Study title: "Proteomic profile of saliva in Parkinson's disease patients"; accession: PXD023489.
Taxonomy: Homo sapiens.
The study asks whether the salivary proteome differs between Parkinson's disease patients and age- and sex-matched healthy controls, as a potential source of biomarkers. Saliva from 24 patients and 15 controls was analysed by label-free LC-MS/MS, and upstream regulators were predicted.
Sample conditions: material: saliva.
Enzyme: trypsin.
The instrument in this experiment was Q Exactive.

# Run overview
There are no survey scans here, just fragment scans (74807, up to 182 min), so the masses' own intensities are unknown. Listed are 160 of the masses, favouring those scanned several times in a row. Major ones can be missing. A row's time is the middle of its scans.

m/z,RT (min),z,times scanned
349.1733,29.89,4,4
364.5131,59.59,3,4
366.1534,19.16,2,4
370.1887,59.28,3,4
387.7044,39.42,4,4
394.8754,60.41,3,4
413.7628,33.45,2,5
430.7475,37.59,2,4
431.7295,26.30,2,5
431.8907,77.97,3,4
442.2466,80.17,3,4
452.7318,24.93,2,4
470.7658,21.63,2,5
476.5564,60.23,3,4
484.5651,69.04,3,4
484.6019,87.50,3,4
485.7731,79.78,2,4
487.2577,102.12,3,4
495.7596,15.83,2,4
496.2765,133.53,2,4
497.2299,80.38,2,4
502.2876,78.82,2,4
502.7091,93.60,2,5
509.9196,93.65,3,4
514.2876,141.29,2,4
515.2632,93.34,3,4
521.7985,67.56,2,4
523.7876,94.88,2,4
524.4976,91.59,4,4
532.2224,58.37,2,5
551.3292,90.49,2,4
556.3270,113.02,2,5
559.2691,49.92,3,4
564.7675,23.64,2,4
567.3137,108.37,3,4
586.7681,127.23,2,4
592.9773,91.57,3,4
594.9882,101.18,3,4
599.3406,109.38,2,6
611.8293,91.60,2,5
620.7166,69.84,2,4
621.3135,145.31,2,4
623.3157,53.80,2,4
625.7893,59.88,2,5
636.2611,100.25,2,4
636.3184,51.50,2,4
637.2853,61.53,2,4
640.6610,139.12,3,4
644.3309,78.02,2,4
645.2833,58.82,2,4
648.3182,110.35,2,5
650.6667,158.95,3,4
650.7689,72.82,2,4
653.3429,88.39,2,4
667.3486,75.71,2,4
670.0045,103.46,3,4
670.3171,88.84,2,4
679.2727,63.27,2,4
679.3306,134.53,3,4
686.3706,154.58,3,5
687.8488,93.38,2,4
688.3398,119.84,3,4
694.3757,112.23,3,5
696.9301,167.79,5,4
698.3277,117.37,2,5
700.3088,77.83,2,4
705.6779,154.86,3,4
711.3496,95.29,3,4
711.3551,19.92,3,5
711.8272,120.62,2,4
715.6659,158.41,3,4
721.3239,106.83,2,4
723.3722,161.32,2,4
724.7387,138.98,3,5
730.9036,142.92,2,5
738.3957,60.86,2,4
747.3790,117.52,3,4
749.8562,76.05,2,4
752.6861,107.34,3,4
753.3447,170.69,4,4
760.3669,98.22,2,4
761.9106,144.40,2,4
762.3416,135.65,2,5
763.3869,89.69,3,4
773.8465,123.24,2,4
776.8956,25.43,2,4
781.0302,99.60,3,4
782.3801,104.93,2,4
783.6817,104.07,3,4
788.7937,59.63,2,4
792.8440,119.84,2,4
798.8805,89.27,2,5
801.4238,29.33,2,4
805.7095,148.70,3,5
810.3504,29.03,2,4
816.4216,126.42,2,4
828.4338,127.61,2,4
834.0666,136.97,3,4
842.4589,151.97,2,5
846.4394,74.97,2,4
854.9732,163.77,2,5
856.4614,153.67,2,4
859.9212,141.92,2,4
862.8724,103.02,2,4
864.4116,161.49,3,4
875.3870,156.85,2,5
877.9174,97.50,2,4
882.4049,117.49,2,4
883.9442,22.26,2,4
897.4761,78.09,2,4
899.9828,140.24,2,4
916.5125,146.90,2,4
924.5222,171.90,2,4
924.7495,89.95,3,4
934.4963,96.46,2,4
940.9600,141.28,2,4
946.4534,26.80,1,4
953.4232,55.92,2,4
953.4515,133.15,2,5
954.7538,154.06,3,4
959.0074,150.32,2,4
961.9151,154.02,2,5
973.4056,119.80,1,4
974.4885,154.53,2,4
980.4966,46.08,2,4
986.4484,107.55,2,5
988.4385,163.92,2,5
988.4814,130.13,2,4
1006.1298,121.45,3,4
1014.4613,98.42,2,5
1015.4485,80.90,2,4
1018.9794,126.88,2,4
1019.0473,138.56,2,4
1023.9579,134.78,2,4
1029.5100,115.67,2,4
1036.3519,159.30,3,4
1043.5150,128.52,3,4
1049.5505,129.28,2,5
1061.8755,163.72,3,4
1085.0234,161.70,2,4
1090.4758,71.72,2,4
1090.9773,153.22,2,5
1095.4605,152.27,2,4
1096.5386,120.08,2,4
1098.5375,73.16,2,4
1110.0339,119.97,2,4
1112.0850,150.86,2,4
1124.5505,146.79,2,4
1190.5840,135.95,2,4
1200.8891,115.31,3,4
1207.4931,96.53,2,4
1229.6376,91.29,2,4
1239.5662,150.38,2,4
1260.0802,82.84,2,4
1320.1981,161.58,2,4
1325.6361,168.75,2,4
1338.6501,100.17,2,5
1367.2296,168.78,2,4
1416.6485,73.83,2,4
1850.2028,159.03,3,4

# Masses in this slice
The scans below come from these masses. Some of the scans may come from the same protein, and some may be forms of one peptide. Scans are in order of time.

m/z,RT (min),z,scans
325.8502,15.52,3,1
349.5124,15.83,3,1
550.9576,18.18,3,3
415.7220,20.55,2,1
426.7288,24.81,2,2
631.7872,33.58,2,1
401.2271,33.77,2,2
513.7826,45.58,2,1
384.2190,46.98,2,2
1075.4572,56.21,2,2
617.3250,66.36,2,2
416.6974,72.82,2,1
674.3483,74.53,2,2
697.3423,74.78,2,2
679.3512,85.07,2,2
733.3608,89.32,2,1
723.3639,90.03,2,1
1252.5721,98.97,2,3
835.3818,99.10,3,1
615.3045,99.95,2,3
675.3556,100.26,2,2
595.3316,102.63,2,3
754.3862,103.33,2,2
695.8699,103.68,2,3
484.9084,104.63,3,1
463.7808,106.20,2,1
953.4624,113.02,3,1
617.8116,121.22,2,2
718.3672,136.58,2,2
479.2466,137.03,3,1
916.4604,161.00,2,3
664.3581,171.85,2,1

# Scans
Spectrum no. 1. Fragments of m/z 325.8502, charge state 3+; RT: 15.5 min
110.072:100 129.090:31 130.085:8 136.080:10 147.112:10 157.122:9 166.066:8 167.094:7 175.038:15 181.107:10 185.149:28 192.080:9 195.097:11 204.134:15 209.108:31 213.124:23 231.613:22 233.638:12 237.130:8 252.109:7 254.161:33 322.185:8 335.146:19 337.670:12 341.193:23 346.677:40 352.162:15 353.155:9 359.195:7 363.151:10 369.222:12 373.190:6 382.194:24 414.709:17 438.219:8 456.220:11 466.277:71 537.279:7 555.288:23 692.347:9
Hits: {"VIAHVDHGK": "99%"}
From: Elongation factor 2 (EEF2, P13639) (or a close relative)
Labelled peaks:
- immonium H, 110.072
- y(1)-NH3, 130.085
- y(1), 147.112
- y(2), 204.134
- IAH internal, 322.185
- y(6)-H2O++, 337.670
- y(3), 341.193
- y(6)++, 346.677
- HVD internal, 352.162
- y(7)-H2O++, 373.190
- y(7)++, 382.194
- y(4), 456.220
- y(5)-H2O, 537.279
- y(5), 555.288
- y(6), 692.347

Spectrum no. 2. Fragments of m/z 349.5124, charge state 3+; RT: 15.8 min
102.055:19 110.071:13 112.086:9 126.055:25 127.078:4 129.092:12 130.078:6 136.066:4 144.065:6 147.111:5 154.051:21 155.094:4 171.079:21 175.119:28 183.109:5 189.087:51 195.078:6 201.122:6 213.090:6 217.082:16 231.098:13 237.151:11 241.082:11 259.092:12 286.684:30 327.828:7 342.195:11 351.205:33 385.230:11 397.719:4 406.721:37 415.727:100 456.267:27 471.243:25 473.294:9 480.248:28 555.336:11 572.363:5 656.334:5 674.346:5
Hits: {"SEEEVAARR": "99%"}
From: Lactotransferrin (LTF, P02788)
Labelled peaks:
- immonium E, 102.055
- immonium R-NH3, 112.086
- y(1), 175.119
- a(2), 189.087
- b(2), 217.082
- EE-CO internal, 231.098
- y(4)++, 237.151
- EE-H2O internal, 241.082
- EE internal, 259.092
- y(5)++, 286.684
- y(6)++, 351.205
- y(3)-NH3, 385.230
- y(7)-H2O++, 406.721
- y(7)++, 415.727
- y(4)-NH3, 456.267
- y(8)-H2O++, 471.243
- y(4), 473.294
- y(8)++, 480.248
- y(5)-NH3, 555.336
- y(5), 572.363

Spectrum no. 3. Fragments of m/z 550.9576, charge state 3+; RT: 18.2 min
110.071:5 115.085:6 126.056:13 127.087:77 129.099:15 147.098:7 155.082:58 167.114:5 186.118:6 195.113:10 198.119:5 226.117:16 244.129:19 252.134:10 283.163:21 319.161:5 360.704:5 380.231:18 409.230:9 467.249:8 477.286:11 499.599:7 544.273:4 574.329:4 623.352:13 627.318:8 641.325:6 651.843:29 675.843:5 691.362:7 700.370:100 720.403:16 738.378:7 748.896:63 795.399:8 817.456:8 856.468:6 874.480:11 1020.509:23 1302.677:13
Hits: {"PPGPPKDLHHVDVDK": "60%"}
From: Titin (TTN, Q8WZ42), if the peptide is right
Labelled peaks:
- immonium H, 110.071
- b(2), 195.113
- y(2)-H2O, 244.129
- b(3), 252.134
- GPPK internal, 380.231
- y(12)+++, 467.249
- b(6), 574.329
- y(11)++, 651.843
- y(12)-H2O++, 691.362
- y(12)++, 700.370
- y(11), 1302.677

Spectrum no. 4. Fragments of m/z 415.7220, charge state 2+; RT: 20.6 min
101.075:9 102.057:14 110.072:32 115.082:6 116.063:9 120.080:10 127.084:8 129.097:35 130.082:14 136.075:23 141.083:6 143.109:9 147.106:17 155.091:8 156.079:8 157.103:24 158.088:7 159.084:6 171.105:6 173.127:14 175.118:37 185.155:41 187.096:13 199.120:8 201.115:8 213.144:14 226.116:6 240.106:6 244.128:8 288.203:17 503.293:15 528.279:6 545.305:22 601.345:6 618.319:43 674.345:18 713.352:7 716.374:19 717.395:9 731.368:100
Hits: {"VGEQELR": "99%"}
From: Lactotransferrin (LTF, P02788)
Labelled peaks:
- y(1), 175.118
- y(2), 288.203
- y(4)-NH3, 528.279
- y(4), 545.305
- y(5), 674.345
- y(6)-H2O, 713.352
- y(6), 731.368

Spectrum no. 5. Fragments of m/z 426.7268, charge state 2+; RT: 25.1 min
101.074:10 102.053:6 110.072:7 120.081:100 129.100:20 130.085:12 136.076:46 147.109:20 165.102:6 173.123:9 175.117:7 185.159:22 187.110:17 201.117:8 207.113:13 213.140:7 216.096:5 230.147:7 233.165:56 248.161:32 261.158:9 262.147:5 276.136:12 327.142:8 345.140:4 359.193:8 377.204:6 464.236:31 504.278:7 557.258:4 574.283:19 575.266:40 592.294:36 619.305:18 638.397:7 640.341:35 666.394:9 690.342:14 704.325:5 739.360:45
Hits: {"LFQSETK": "99%"}
From: Lactotransferrin (LTF, P02788)
Labelled peaks:
- immonium F, 120.081
- y(1)-NH3, 130.085
- QS internal, 216.096
- y(2)-H2O, 230.147
- a(2), 233.165
- y(2), 248.161
- b(2), 261.158
- FQ internal, 276.136
- QSE internal, 345.140
- y(3)-H2O, 359.193
- y(3), 377.204
- y(4), 464.236
- y(5)-H2O, 574.283
- y(5)-NH3, 575.266
- y(5), 592.294
- y(6), 739.360

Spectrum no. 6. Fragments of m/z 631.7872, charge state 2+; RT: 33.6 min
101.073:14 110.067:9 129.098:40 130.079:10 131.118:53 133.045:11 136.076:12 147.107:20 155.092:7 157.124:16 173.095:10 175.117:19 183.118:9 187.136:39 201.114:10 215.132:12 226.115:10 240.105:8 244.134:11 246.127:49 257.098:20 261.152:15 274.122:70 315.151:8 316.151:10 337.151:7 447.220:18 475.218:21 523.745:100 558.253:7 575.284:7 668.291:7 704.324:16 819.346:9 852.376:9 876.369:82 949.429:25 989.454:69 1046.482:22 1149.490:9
Hits: {"LC[+57.0215]IGDEQGENK": "99%"}
From: Lactotransferrin (LTF, P02788)
Labelled peaks:
- immonium C(cam), 133.045
- y(2)-NH3, 244.134
- a(2), 246.127
- y(2), 261.152
- b(2), 274.122
- y(4), 447.220
- y(5)-NH3, 558.253
- y(5), 575.284
- y(6), 704.324
- y(7), 819.346
- y(8), 876.369
- y(9), 989.454
- y(10), 1149.490

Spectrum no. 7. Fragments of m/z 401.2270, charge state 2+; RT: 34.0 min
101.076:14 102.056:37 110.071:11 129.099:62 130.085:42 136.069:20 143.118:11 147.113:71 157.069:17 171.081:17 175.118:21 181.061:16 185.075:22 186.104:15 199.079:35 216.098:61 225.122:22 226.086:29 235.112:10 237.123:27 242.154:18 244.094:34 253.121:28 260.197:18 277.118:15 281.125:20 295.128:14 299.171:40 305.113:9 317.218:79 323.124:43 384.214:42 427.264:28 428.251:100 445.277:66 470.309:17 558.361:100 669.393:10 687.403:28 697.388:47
Hits: {"NELQGLK": "99%"}
From: Lactotransferrin (LTF, P02788)
Labelled peaks:
- immonium E, 102.056
- y(1)-NH3, 130.085
- y(1), 147.113
- a(2), 216.098
- b(2), 244.094
- y(2), 260.197
- LQG internal, 299.171
- y(3), 317.218
- y(4)-H2O, 427.264
- y(4)-NH3, 428.251
- y(4), 445.277
- y(5), 558.361
- y(6)-H2O, 669.393
- y(6), 687.403

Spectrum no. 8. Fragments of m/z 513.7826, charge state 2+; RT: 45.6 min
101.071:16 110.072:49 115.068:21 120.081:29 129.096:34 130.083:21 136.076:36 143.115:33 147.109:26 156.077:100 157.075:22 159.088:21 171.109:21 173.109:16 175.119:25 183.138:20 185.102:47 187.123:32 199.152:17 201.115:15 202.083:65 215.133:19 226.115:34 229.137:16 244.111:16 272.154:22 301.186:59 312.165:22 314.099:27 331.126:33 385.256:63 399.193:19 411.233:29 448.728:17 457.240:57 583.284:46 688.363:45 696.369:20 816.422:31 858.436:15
Hits: {"LPQSTDPLR": "99%"}
From: Beta-mannosidase (MANBA, O00462)
Labelled peaks:
- immonium Q, 101.071
- y(1), 175.119
- y(3), 385.256
- y(8)-NH3++, 448.728
- y(8)++, 457.240
- y(6), 688.363
- y(7), 816.422

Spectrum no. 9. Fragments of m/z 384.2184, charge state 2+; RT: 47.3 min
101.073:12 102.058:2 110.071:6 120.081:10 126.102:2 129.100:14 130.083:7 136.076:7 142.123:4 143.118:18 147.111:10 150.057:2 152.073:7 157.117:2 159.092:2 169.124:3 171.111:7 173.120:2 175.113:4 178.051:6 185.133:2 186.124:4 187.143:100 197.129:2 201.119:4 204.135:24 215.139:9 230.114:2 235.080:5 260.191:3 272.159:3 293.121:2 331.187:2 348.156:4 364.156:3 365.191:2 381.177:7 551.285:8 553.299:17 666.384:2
Hits: {"TLGVSYK": "85%"}
From: Titin (TTN, Q8WZ42)
Labelled peaks:
- immonium Y, 136.076
- LG-CO internal, 143.118
- y(1), 147.111
- LG internal, 171.111
- a(2), 187.143
- b(2)-H2O, 197.129
- b(2), 215.139
- b(3), 272.159
- y(5), 553.299
- y(6), 666.384

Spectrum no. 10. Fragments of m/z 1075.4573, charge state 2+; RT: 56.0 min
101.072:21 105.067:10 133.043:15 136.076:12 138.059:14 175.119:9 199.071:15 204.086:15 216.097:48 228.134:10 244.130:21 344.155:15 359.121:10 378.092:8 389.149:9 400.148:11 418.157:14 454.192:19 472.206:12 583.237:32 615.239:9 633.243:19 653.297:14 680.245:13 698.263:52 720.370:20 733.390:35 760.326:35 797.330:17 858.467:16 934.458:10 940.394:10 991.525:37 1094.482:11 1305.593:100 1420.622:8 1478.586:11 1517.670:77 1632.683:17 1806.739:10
Hits: {"SQQSSDPDPNC[+57.0215]VDRPVEGY": "99%"}
From: Lactotransferrin (LTF, P02788)
Labelled peaks:
- immonium Q, 101.072
- immonium C(cam), 133.043
- immonium Y, 136.076
- b(2)-NH3, 199.071
- b(2), 216.097
- b(3), 344.155
- QSSD internal, 418.157
- b(6)-H2O, 615.239
- b(6), 633.243
- y(11)++, 653.297
- y(6), 720.370
- y(8), 934.458
- y(9), 1094.482
- y(11), 1305.593
- y(12), 1420.622
- y(13), 1517.670
- y(14), 1632.683
- y(16), 1806.739

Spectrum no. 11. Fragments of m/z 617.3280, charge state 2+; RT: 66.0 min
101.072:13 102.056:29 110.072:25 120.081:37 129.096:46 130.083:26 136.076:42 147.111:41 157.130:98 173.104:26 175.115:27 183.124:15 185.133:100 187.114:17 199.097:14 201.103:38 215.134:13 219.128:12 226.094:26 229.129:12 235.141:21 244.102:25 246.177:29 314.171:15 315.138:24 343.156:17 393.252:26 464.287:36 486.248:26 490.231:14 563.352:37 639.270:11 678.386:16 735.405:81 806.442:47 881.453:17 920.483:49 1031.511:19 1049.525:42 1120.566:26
Hits: {"LAENAGDVAFVK": "99%"}
From: Lactotransferrin (LTF, P02788)
Labelled peaks:
- immonium E, 102.056
- immonium F, 120.081
- y(1), 147.111
- b(3), 314.171
- y(3), 393.252
- y(4), 464.287
- y(5), 563.352
- y(6), 678.386
- y(7), 735.405
- y(8), 806.442
- y(9), 920.483
- y(10)-H2O, 1031.511
- y(10), 1049.525
- y(11), 1120.566

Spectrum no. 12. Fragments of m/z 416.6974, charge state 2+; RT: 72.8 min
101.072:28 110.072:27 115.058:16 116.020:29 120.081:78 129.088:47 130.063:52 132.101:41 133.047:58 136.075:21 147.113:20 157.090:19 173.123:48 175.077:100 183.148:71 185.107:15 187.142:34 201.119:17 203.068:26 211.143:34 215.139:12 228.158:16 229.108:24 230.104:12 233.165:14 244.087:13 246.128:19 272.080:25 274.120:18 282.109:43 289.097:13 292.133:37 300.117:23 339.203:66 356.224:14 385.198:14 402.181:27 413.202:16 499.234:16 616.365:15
Hits: {"DSPIQC[+57.0215]I": "98%"}
From: Lactotransferrin (LTF, P02788)
Labelled peaks:
- immonium Q, 101.072
- y(1), 132.101
- b(2), 203.068
- y(2)-H2O, 274.120
- b(3)-H2O, 282.109
- y(2), 292.133
- b(3), 300.117
- y(3)-H2O, 402.181
- b(4), 413.202

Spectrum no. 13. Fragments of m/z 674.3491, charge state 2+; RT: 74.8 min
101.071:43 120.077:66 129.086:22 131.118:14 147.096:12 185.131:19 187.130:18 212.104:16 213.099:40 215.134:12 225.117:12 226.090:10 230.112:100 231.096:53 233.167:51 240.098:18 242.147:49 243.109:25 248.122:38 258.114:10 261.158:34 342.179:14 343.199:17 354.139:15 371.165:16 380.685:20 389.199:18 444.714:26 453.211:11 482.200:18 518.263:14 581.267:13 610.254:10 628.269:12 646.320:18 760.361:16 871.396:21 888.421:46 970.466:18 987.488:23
Hits: {"FLEQQNQVLQT": "99%"}
From: Keratin, type II cytoskeletal 1 (KRT1, P04264) (or a close relative)
Labelled peaks:
- immonium Q, 101.071
- y(2)-H2O, 230.112
- y(2)-NH3, 231.096
- a(2), 233.167
- QN internal, 243.109
- y(2), 248.122
- b(2), 261.158
- NQV internal, 342.179
- y(3)-H2O, 343.199
- QQN internal, 371.165
- b(4), 518.263
- b(5), 646.320
- b(6), 760.361
- b(7)-NH3, 871.396
- b(7), 888.421
- b(8)-NH3, 970.466
- b(8), 987.488

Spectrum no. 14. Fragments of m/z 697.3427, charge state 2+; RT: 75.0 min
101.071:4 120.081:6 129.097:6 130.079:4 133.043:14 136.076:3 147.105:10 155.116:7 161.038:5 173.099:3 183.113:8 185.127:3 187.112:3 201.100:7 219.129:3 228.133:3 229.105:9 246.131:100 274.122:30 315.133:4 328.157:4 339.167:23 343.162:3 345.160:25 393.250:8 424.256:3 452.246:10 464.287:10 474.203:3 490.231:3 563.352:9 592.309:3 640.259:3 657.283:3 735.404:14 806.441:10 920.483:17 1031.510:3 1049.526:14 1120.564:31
Compared with scan 11, this peptide measures about 160.03 Da heavier. Shared peaks include scan 11's y(3), y(4), y(5), y(7), y(8), y(9), y(10) and y(11). Shifted by that mass: scan 11's b(3) to 474.203 (b(4) here).
Hits: {"C[+57.0215]LAENAGDVAFVK": "99%"}
From: Lactotransferrin (LTF, P02788)
Labelled peaks:
- immonium F, 120.081
- a(1), 133.043
- LA internal, 185.127
- b(2), 274.122
- AGDV internal, 343.162
- b(3), 345.160
- y(3), 393.250
- y(4), 464.287
- b(4), 474.203
- y(5), 563.352
- y(7), 735.404
- y(8), 806.441
- y(9), 920.483
- y(10)-H2O, 1031.510
- y(10), 1049.526
- y(11), 1120.564

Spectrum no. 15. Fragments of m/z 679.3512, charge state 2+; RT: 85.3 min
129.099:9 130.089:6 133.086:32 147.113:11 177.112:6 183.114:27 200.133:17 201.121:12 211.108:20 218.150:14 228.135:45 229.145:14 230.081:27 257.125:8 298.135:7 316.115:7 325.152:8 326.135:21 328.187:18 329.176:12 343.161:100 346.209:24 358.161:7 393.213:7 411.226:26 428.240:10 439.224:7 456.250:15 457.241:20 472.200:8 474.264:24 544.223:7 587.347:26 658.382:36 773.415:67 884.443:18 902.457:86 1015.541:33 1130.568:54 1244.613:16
Hits: {"LNDLEDALQQAK": "99%"}
From: Keratin, type II cytoskeletal 1 (KRT1, P04264) (or a close relative)
Labelled peaks:
- y(1)-NH3, 130.089
- y(1), 147.113
- y(2)-NH3, 201.121
- b(2)-NH3, 211.108
- y(2), 218.150
- b(2), 228.135
- QQ internal, 257.125
- EDA internal, 316.115
- b(3)-H2O, 325.152
- b(3)-NH3, 326.135
- b(3), 343.161
- y(3), 346.209
- DLE internal, 358.161
- b(4), 456.250
- y(4)-NH3, 457.241
- y(4), 474.264
- y(5), 587.347
- y(6), 658.382
- y(7), 773.415
- b(8), 884.443
- y(8), 902.457
- y(9), 1015.541
- y(10), 1130.568
- y(11), 1244.613

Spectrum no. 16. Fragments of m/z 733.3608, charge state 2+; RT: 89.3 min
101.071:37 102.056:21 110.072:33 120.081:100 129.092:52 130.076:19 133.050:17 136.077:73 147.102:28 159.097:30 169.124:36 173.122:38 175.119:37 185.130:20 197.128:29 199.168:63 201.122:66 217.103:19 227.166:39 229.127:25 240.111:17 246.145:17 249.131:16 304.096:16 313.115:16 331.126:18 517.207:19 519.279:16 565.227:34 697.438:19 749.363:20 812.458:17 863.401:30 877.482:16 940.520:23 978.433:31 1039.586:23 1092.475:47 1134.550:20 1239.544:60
Hits: {"LLFNDNTEC[+57.0215]LAR": "99%"}
From: Lactotransferrin (LTF, P02788)
Labelled peaks:
- immonium E, 102.056
- immonium F, 120.081
- y(1), 175.119
- DNT-H2O internal, 313.115
- DNT internal, 331.126
- y(6), 749.363
- y(7), 863.401
- y(8), 978.433
- y(9), 1092.475
- y(10), 1239.544

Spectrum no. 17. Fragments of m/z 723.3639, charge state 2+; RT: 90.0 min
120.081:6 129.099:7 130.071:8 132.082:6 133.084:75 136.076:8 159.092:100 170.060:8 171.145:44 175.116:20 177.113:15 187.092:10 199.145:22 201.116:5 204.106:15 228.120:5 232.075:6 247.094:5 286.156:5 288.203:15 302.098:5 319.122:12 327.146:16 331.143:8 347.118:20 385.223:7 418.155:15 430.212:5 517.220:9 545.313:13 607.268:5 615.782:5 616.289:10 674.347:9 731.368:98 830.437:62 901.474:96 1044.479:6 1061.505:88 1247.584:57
Relative to scan 4, this peptide measures about 615.28 Da heavier. Shared peaks include that scan's y(2), y(5) and y(6).
Hits: {"VVWC[+57.0215]AVGEQELR": "99%"}
From: Lactotransferrin (LTF, P02788)
Labelled peaks:
- immonium W, 159.092
- b(2), 199.145
- C[+57.0215]A internal, 232.075
- VW internal, 286.156
- y(2), 288.203
- WC[+57.0215]-CO internal, 319.122
- C[+57.0215]AV internal, 331.143
- WC[+57.0215] internal, 347.118
- b(3), 385.223
- WC[+57.0215]A internal, 418.155
- VWC[+57.0215]A internal, 517.220
- y(10)-NH3++, 615.782
- b(5), 616.289
- y(5), 674.347
- y(6), 731.368
- y(7), 830.437
- y(8), 901.474
- y(9)-NH3, 1044.479
- y(9), 1061.505
- y(10), 1247.584

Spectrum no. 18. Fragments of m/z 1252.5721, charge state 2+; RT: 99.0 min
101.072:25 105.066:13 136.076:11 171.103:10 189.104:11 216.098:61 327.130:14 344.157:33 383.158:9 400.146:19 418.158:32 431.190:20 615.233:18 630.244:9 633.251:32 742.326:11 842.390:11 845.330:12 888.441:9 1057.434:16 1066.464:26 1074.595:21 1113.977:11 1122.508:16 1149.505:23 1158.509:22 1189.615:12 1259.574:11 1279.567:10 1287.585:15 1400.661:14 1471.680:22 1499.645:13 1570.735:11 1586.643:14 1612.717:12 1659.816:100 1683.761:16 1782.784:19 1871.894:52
Against scan 10, the neutral mass is about 354.23 Da heavier. The peaks in common include scan 10's b(2), b(3) and b(6). Moved by the same mass: that scan's y(6) to 1074.595 (y(10) here), y(11) to 1659.816 (y(15) here), y(13) to 1871.894 (y(17) here).
Hits: {"SQQSSDPDPNC[+57.0215]VDRPVEGYLAVA": "99%"}
From: Lactotransferrin (LTF, P02788)
Labelled peaks:
- immonium Q, 101.072
- immonium Y, 136.076
- b(2), 216.098
- b(3)-NH3, 327.130
- b(3), 344.157
- QSSD internal, 418.158
- b(4), 431.190
- b(6)-H2O, 615.233
- b(6), 633.251
- b(8), 845.330
- b(19)-H2O++, 1057.434
- b(19)++, 1066.464
- y(10), 1074.595
- b(20)-H2O++, 1113.977
- b(21)-H2O++, 1149.505
- b(21)++, 1158.509
- y(11), 1189.615
- b(14), 1586.643
- y(15), 1659.816
- b(16), 1782.784
- y(17), 1871.894

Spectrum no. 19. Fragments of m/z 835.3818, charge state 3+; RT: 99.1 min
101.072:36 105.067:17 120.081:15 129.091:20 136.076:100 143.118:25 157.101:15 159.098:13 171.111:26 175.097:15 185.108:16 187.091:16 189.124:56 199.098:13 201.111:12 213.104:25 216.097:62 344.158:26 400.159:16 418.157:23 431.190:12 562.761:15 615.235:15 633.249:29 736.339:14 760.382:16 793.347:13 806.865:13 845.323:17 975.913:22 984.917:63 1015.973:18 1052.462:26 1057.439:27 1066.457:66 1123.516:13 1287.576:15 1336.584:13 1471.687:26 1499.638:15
Same neutral mass as scan 18, in a different charge state and at about the same time. The peaks in common include scan 18's b(2), b(3), b(4), b(6), b(8) and b(19)++.
Hits: {"SQQSSDPDPNC[+57.0215]VDRPVEGYLAVA": "90%"}
From: Lactotransferrin (LTF, P02788)
Labelled peaks:
- immonium Q, 101.072
- immonium Y, 136.076
- y(2), 189.124
- b(2), 216.097
- b(3), 344.158
- QSSD internal, 418.157
- b(4), 431.190
- b(6)-H2O, 615.235
- b(6), 633.249
- b(8), 845.323
- b(18)-H2O++, 975.913
- b(18)++, 984.917
- b(19)++, 1066.457

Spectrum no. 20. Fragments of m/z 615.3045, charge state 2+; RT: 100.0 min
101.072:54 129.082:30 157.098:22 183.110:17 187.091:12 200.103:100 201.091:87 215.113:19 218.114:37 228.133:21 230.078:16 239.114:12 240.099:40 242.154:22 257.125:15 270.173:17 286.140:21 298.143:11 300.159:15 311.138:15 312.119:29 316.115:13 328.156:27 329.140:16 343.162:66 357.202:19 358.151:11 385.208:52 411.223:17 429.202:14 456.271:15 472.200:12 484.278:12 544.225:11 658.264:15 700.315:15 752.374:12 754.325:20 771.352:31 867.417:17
Against scan 15, this peptide measures about 128.09 Da lighter. The peaks in common include that scan's b(2) and b(3). Moved by the same mass: scan 15's y(3) to 218.114 (y(2) here).
Hits: {"LNDLEDALQQA": "99%"}
From: Keratin, type II cytoskeletal 1 (KRT1, P04264) (or a close relative)
Labelled peaks:
- immonium Q, 101.072
- y(2)-H2O, 200.103
- y(2), 218.114
- b(2), 228.133
- EDA internal, 316.115
- b(3), 343.162
- NDLE internal, 472.200
- b(6), 700.315
- b(7)-NH3, 754.325
- b(7), 771.352
- b(8)-NH3, 867.417

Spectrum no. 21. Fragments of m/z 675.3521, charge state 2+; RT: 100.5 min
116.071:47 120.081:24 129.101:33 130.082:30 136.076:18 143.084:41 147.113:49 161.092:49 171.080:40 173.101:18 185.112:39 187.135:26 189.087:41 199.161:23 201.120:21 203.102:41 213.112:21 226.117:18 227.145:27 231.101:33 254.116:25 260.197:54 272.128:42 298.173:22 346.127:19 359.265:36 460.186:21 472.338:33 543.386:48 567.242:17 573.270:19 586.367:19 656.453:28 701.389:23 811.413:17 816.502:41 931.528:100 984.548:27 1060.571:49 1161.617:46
Hits: {"STTEDC[+57.0215]IALVLK": "99%"}
From: Lactotransferrin (LTF, P02788)
Labelled peaks:
- y(1)-H2O, 129.101
- y(1), 147.113
- a(2), 161.092
- b(2), 189.087
- TT internal, 203.102
- y(2), 260.197
- b(3)-H2O, 272.128
- TED internal, 346.127
- y(3), 359.265
- DC[+57.0215]IA internal, 460.186
- y(5), 543.386
- y(7), 816.502
- y(8), 931.528
- y(9), 1060.571
- y(10), 1161.617

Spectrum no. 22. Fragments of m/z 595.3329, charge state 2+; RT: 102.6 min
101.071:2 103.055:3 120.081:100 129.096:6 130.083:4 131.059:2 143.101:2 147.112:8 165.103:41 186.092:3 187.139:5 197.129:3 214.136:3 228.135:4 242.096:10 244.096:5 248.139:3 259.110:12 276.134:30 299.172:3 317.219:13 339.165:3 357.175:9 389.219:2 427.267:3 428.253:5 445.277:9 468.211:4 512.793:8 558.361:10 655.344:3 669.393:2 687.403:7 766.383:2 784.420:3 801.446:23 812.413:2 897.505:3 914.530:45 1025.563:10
Relative to scan 7, the neutral mass is about 388.21 Da heavier. The peaks in common include scan 7's y(1), y(3), y(4), y(5) and y(6).
Hits: {"FQLNELQGLK": "99%"}
From: Lactotransferrin (LTF, P02788)
Labelled peaks:
- immonium Q, 101.071
- immonium F, 120.081
- y(1), 147.112
- LN internal, 228.135
- a(2), 248.139
- b(2)-NH3, 259.110
- b(2), 276.134
- LQG internal, 299.172
- y(3), 317.219
- LNE-H2O internal, 339.165
- LNE internal, 357.175
- b(3), 389.219
- y(4)-H2O, 427.267
- y(4)-NH3, 428.253
- y(4), 445.277
- y(9)-H2O++, 512.793
- y(5), 558.361
- y(6)-H2O, 669.393
- y(6), 687.403
- y(7)-NH3, 784.420
- y(7), 801.446
- y(8)-NH3, 897.505
- y(8), 914.530
- y(9)-NH3, 1025.563

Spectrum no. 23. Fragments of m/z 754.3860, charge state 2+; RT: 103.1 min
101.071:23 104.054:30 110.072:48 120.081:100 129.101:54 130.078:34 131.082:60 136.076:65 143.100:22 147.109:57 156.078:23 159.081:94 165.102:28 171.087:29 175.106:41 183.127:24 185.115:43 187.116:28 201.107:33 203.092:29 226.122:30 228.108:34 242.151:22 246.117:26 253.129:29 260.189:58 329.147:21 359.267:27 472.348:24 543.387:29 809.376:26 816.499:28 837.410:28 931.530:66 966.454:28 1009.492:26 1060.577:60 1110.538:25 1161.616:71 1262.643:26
Relative to scan 21, this peptide measures about 158.07 Da heavier. Recurring here: scan 21's y(3), y(5), y(7), y(8), y(9) and y(10).
Hits: {"SASTTEDC[+57.0215]IALVLK": "99%"}
From: Lactotransferrin (LTF, P02788)
Labelled peaks:
- y(1)-H2O, 129.101
- a(2), 131.082
- b(4)-H2O, 329.147
- y(3), 359.267
- y(4), 472.348
- y(5), 543.387
- y(7), 816.499
- y(8), 931.530
- y(9), 1060.577
- y(10), 1161.616
- y(11), 1262.643

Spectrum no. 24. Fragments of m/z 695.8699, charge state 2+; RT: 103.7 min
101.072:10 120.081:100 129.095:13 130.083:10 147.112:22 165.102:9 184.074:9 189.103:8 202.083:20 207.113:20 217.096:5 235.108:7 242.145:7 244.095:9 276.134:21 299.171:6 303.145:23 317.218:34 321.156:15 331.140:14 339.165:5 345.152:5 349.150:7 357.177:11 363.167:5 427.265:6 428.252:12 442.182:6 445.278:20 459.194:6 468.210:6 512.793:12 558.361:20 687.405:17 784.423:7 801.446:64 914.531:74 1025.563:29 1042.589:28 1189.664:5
Against scan 22, the neutral mass is about 201.07 Da heavier. The peaks in common include scan 22's y(1), y(3), y(4), y(5), y(6), y(7) and y(8).
Hits: {"GGSFQLNELQGLK": "99%"}
From: Lactotransferrin (LTF, P02788)
Labelled peaks:
- immonium Q, 101.072
- immonium F, 120.081
- y(1), 147.112
- b(3)-H2O, 184.074
- b(3), 202.083
- SF-CO internal, 207.113
- SF-H2O internal, 217.096
- SF internal, 235.108
- NE internal, 244.095
- FQ internal, 276.134
- LQG internal, 299.171
- y(3), 317.218
- a(4), 321.156
- b(4)-H2O, 331.140
- LNE-H2O internal, 339.165
- b(4), 349.150
- LNE internal, 357.177
- SFQ internal, 363.167
- y(4)-H2O, 427.265
- y(4)-NH3, 428.252
- y(4), 445.278
- b(5)-H2O, 459.194
- y(9)-H2O++, 512.793
- y(5), 558.361
- y(6), 687.405
- y(7)-NH3, 784.423
- y(7), 801.446
- y(8), 914.531
- y(9)-NH3, 1025.563
- y(9), 1042.589
- y(10), 1189.664

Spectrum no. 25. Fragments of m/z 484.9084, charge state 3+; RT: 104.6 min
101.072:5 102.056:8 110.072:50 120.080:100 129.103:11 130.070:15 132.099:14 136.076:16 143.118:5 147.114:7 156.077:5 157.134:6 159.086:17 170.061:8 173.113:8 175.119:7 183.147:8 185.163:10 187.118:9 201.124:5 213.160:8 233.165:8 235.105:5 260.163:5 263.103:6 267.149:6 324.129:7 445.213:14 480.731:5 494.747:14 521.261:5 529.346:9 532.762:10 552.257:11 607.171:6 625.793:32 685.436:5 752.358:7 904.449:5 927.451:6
Hits: {"FDVHDVTLHADAI": "55%"}
From: Elongation factor 2 (EEF2, P13639), if the peptide is right
Labelled peaks:
- immonium H, 110.072
- immonium F, 120.080
- VT internal, 201.124
- a(2), 235.105
- b(2), 263.103
- HAD internal, 324.129
- b(9)++, 532.762
- b(11)++, 625.793
- b(8), 927.451

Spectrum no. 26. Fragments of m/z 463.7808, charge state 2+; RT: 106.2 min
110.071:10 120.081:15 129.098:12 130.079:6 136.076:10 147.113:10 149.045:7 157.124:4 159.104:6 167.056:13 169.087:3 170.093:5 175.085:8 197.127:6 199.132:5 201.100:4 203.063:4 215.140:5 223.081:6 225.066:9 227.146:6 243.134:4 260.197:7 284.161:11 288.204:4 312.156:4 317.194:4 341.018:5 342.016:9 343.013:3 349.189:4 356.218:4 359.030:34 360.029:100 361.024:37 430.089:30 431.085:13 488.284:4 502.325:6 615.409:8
Hits: {"VIVPEEIK": "30%"}
From: Titin (TTN, Q8WZ42), if the peptide is right
Labelled peaks:
- y(1), 147.113
- y(2), 260.197
- y(6)-NH3++, 349.189

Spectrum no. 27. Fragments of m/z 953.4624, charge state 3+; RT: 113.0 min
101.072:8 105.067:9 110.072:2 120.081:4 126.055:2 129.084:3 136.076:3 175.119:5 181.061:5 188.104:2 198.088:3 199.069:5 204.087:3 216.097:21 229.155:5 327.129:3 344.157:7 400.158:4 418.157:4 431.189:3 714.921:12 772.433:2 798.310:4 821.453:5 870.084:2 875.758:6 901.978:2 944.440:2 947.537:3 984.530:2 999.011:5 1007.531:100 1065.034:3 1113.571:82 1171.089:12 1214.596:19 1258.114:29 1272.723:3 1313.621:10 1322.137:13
Against scan 18, this peptide measures about 354.24 Da heavier. Recurring here: that scan's b(2), b(3) and b(4).
Hits: {"SQQSSDPDPNC[+57.0215]VDRPVEGYLAVAVVR": "90%"}
From: Lactotransferrin (LTF, P02788)
Labelled peaks:
- immonium Q, 101.072
- y(2)-NH3++, 129.084
- immonium Y, 136.076
- y(1), 175.119
- a(2), 188.104
- b(2)-H2O, 198.088
- b(2)-NH3, 199.069
- b(2), 216.097
- b(3)-NH3, 327.129
- b(3), 344.157
- QSSD internal, 418.157
- b(4), 431.189
- y(13)++, 714.921
- y(14)++, 772.433
- y(16)++, 901.978
- y(18)-NH3++, 999.011
- y(18)++, 1007.531
- y(19)++, 1065.034
- y(20)++, 1113.571
- y(21)++, 1171.089
- y(22)++, 1214.596
- y(23)++, 1258.114
- y(12), 1272.723
- y(24)-NH3++, 1313.621
- y(24)++, 1322.137

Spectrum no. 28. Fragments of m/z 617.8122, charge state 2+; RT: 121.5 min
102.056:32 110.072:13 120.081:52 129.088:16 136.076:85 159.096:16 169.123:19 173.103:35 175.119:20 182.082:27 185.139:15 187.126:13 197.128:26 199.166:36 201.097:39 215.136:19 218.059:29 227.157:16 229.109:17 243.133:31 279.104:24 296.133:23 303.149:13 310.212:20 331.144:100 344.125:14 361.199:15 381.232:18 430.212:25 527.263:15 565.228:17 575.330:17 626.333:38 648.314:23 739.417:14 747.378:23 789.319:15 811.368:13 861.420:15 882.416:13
Hits: {"C[+57.0215]GLVPVLAENY": "99%"}
From: Lactotransferrin (LTF, P02788) (or a close relative)
Labelled peaks:
- immonium E, 102.056
- immonium Y, 136.076
- y(1), 182.082
- b(2), 218.059
- a(3), 303.149
- LVP internal, 310.212
- b(3), 331.144
- b(4), 430.212
- b(5), 527.263
- b(6), 626.333
- b(7), 739.417

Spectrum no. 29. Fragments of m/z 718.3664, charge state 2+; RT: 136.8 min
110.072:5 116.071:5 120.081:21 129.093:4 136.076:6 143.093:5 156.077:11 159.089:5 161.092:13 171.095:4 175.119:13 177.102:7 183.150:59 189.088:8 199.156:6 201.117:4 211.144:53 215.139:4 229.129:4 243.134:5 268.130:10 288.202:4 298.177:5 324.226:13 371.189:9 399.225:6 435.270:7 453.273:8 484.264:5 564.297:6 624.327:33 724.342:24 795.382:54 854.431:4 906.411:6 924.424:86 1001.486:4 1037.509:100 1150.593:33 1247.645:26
Hits: {"TSPLLEAC[+57.0215]EFLR": "99%"}
From: Lactotransferrin (LTF, P02788)
Labelled peaks:
- immonium F, 120.081
- a(2), 161.092
- y(1), 175.119
- PL-CO internal, 183.150
- b(2), 189.088
- PL internal, 211.144
- LE-CO internal, 215.139
- LE internal, 243.134
- b(3)-H2O, 268.130
- y(2), 288.202
- SPL internal, 298.177
- PLL internal, 324.226
- b(4), 399.225
- y(3), 435.270
- PLLE internal, 453.273
- y(10)++, 624.327
- y(5), 724.342
- y(6), 795.382
- y(7)-H2O, 906.411
- y(7), 924.424
- y(8), 1037.509
- y(9), 1150.593
- y(10), 1247.645

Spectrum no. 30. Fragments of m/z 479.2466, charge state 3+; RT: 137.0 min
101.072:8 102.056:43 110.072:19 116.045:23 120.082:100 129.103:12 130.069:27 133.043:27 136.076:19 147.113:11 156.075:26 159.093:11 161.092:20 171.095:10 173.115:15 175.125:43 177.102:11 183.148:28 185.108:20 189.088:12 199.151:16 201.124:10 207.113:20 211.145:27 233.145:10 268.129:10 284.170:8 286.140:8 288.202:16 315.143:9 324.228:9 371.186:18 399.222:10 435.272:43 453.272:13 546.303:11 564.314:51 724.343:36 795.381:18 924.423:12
Same neutral mass as scan 29, at another charge and at about the same time. Shared peaks include that scan's b(2), b(4), y(2), y(3), y(5), y(6) and y(7).
Hits: {"TSPLLEAC[+57.0215]EFLR": "99%"}
From: Lactotransferrin (LTF, P02788)
Labelled peaks:
- immonium E, 102.056
- immonium F, 120.082
- immonium C(cam), 133.043
- a(2), 161.092
- PL-CO internal, 183.148
- b(2), 189.088
- PL internal, 211.145
- b(3)-H2O, 268.129
- b(3), 286.140
- y(2), 288.202
- PLL internal, 324.228
- b(4), 399.222
- y(3), 435.272
- PLLE internal, 453.272
- y(4)-H2O, 546.303
- y(4), 564.314
- y(5), 724.343
- y(6), 795.381
- y(7), 924.423

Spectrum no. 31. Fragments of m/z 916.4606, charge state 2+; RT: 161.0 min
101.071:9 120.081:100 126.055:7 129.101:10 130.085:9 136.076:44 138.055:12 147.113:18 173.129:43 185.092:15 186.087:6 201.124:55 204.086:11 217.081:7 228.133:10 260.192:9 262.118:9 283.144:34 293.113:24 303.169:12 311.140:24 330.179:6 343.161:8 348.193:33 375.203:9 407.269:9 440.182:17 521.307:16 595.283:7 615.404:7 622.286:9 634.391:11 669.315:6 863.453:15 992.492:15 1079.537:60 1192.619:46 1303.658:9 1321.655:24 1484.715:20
Hits: {"SLFYELSENDLNFIK": "99%"}
From: Elongation factor 2 (EEF2, P13639)
Labelled peaks:
- immonium F, 120.081
- y(1)-H2O, 129.101
- y(1)-NH3, 130.085
- immonium Y, 136.076
- y(1), 147.113
- a(2), 173.129
- b(2), 201.124
- SE internal, 217.081
- LN internal, 228.133
- y(2), 260.192
- NF internal, 262.118
- FY-CO internal, 283.144
- YE internal, 293.113
- FY internal, 311.140
- b(3)-H2O, 330.179
- NDL internal, 343.161
- b(3), 348.193
- LNF internal, 375.203
- y(3), 407.269
- FYE internal, 440.182
- y(4), 521.307
- b(5)-H2O, 622.286
- y(5), 634.391
- y(7), 863.453
- y(8), 992.492
- y(9), 1079.537
- y(10), 1192.619
- y(11)-H2O, 1303.658
- y(11), 1321.655
- y(12), 1484.715

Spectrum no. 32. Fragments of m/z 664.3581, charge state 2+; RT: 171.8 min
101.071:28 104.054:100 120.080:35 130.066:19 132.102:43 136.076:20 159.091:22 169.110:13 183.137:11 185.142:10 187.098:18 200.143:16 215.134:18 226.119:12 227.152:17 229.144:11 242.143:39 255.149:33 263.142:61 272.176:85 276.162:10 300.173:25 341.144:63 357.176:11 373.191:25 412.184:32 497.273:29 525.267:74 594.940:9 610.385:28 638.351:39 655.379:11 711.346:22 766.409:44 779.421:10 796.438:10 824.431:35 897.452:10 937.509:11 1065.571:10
Hits: {"WLPAGDALLQMI": "99%"}
From: Elongation factor 2 (EEF2, P13639)
Labelled peaks:
- immonium Q, 101.071
- immonium M, 104.054
- y(1), 132.102
- immonium W, 159.091
- PAG internal, 226.119
- y(2), 263.142
- a(2), 272.176
- b(2), 300.173
- PAGD internal, 341.144
- GDAL internal, 357.176
- y(3)-H2O, 373.191
- PAGDA internal, 412.184
- PAGDAL internal, 525.267
- b(7), 711.346
- a(8), 796.438
- b(8), 824.431
- b(9), 937.509
- b(10), 1065.571

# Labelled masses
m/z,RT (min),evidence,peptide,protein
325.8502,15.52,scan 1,VIAHVDHGK,EEF2 (or a close relative)
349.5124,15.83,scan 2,SEEEVAARR,LTF
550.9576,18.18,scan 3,PPGPPKDLHHVDVDK (uncertain),"TTN, if the peptide is right"
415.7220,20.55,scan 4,VGEQELR,LTF
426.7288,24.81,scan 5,LFQSETK,LTF
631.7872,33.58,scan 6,LC[+57.0215]IGDEQGENK,LTF
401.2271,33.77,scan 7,NELQGLK,LTF
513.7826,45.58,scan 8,LPQSTDPLR,MANBA
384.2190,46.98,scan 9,TLGVSYK,TTN
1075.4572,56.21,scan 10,SQQSSDPDPNC[+57.0215]VDRPVEGY,LTF
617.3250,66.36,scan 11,LAENAGDVAFVK,LTF
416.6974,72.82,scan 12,DSPIQC[+57.0215]I,LTF
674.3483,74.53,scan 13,FLEQQNQVLQT,KRT1 (or a close relative)
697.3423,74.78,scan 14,C[+57.0215]LAENAGDVAFVK,LTF
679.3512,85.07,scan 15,LNDLEDALQQAK,KRT1 (or a close relative)
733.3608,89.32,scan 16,LLFNDNTEC[+57.0215]LAR,LTF
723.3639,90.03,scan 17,VVWC[+57.0215]AVGEQELR,LTF
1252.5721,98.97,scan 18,SQQSSDPDPNC[+57.0215]VDRPVEGYLAVA,LTF
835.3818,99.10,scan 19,SQQSSDPDPNC[+57.0215]VDRPVEGYLAVA,LTF
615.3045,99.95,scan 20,LNDLEDALQQA,KRT1 (or a close relative)
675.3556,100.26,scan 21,STTEDC[+57.0215]IALVLK,LTF
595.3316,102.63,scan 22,FQLNELQGLK,LTF
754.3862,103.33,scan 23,SASTTEDC[+57.0215]IALVLK,LTF
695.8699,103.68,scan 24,GGSFQLNELQGLK,LTF
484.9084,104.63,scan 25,FDVHDVTLHADAI (uncertain),"EEF2, if the peptide is right"
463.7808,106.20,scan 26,VIVPEEIK (only a guess),"TTN, if the peptide is right"
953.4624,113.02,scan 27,SQQSSDPDPNC[+57.0215]VDRPVEGYLAVAVVR,LTF
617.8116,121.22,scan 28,C[+57.0215]GLVPVLAENY,LTF (or a close relative)
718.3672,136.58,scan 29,TSPLLEAC[+57.0215]EFLR,LTF
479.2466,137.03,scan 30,TSPLLEAC[+57.0215]EFLR,LTF
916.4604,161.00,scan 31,SLFYELSENDLNFIK,EEF2
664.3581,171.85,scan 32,WLPAGDALLQMI,EEF2

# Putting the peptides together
- Scans 1, 31 and 32: 3 peptides of Elongation factor 2 (EEF2, P13639). These scans cover residues 24-32, 76-90 and 343-354 of its 858 residues. 1 of the peptides could also come from a close relative. Scan 25 may belong here too.
- Scans 2, 4, 5, 6, 7, 10, 11, 12, 14, 16, 17, 18, 19, 21, 22, 23, 24, 27, 28, 29 and 30: 19 peptides of Lactotransferrin (LTF, P02788). These scans cover residues 59-65, 120-132, 353-361, 364-375, 392-405, 424-434, 436-461, 525-535, 553-565, 652-658, 660-671 and 698-709 of its 710 residues. 1 of the peptides could also come from a close relative.
- Scans 13, 15 and 20: 3 peptides of Keratin, type II cytoskeletal 1 (KRT1, P04264). These scans cover residues 200-210 and 444-455 of its 644 residues. 1 of the peptides could also come from a close relative.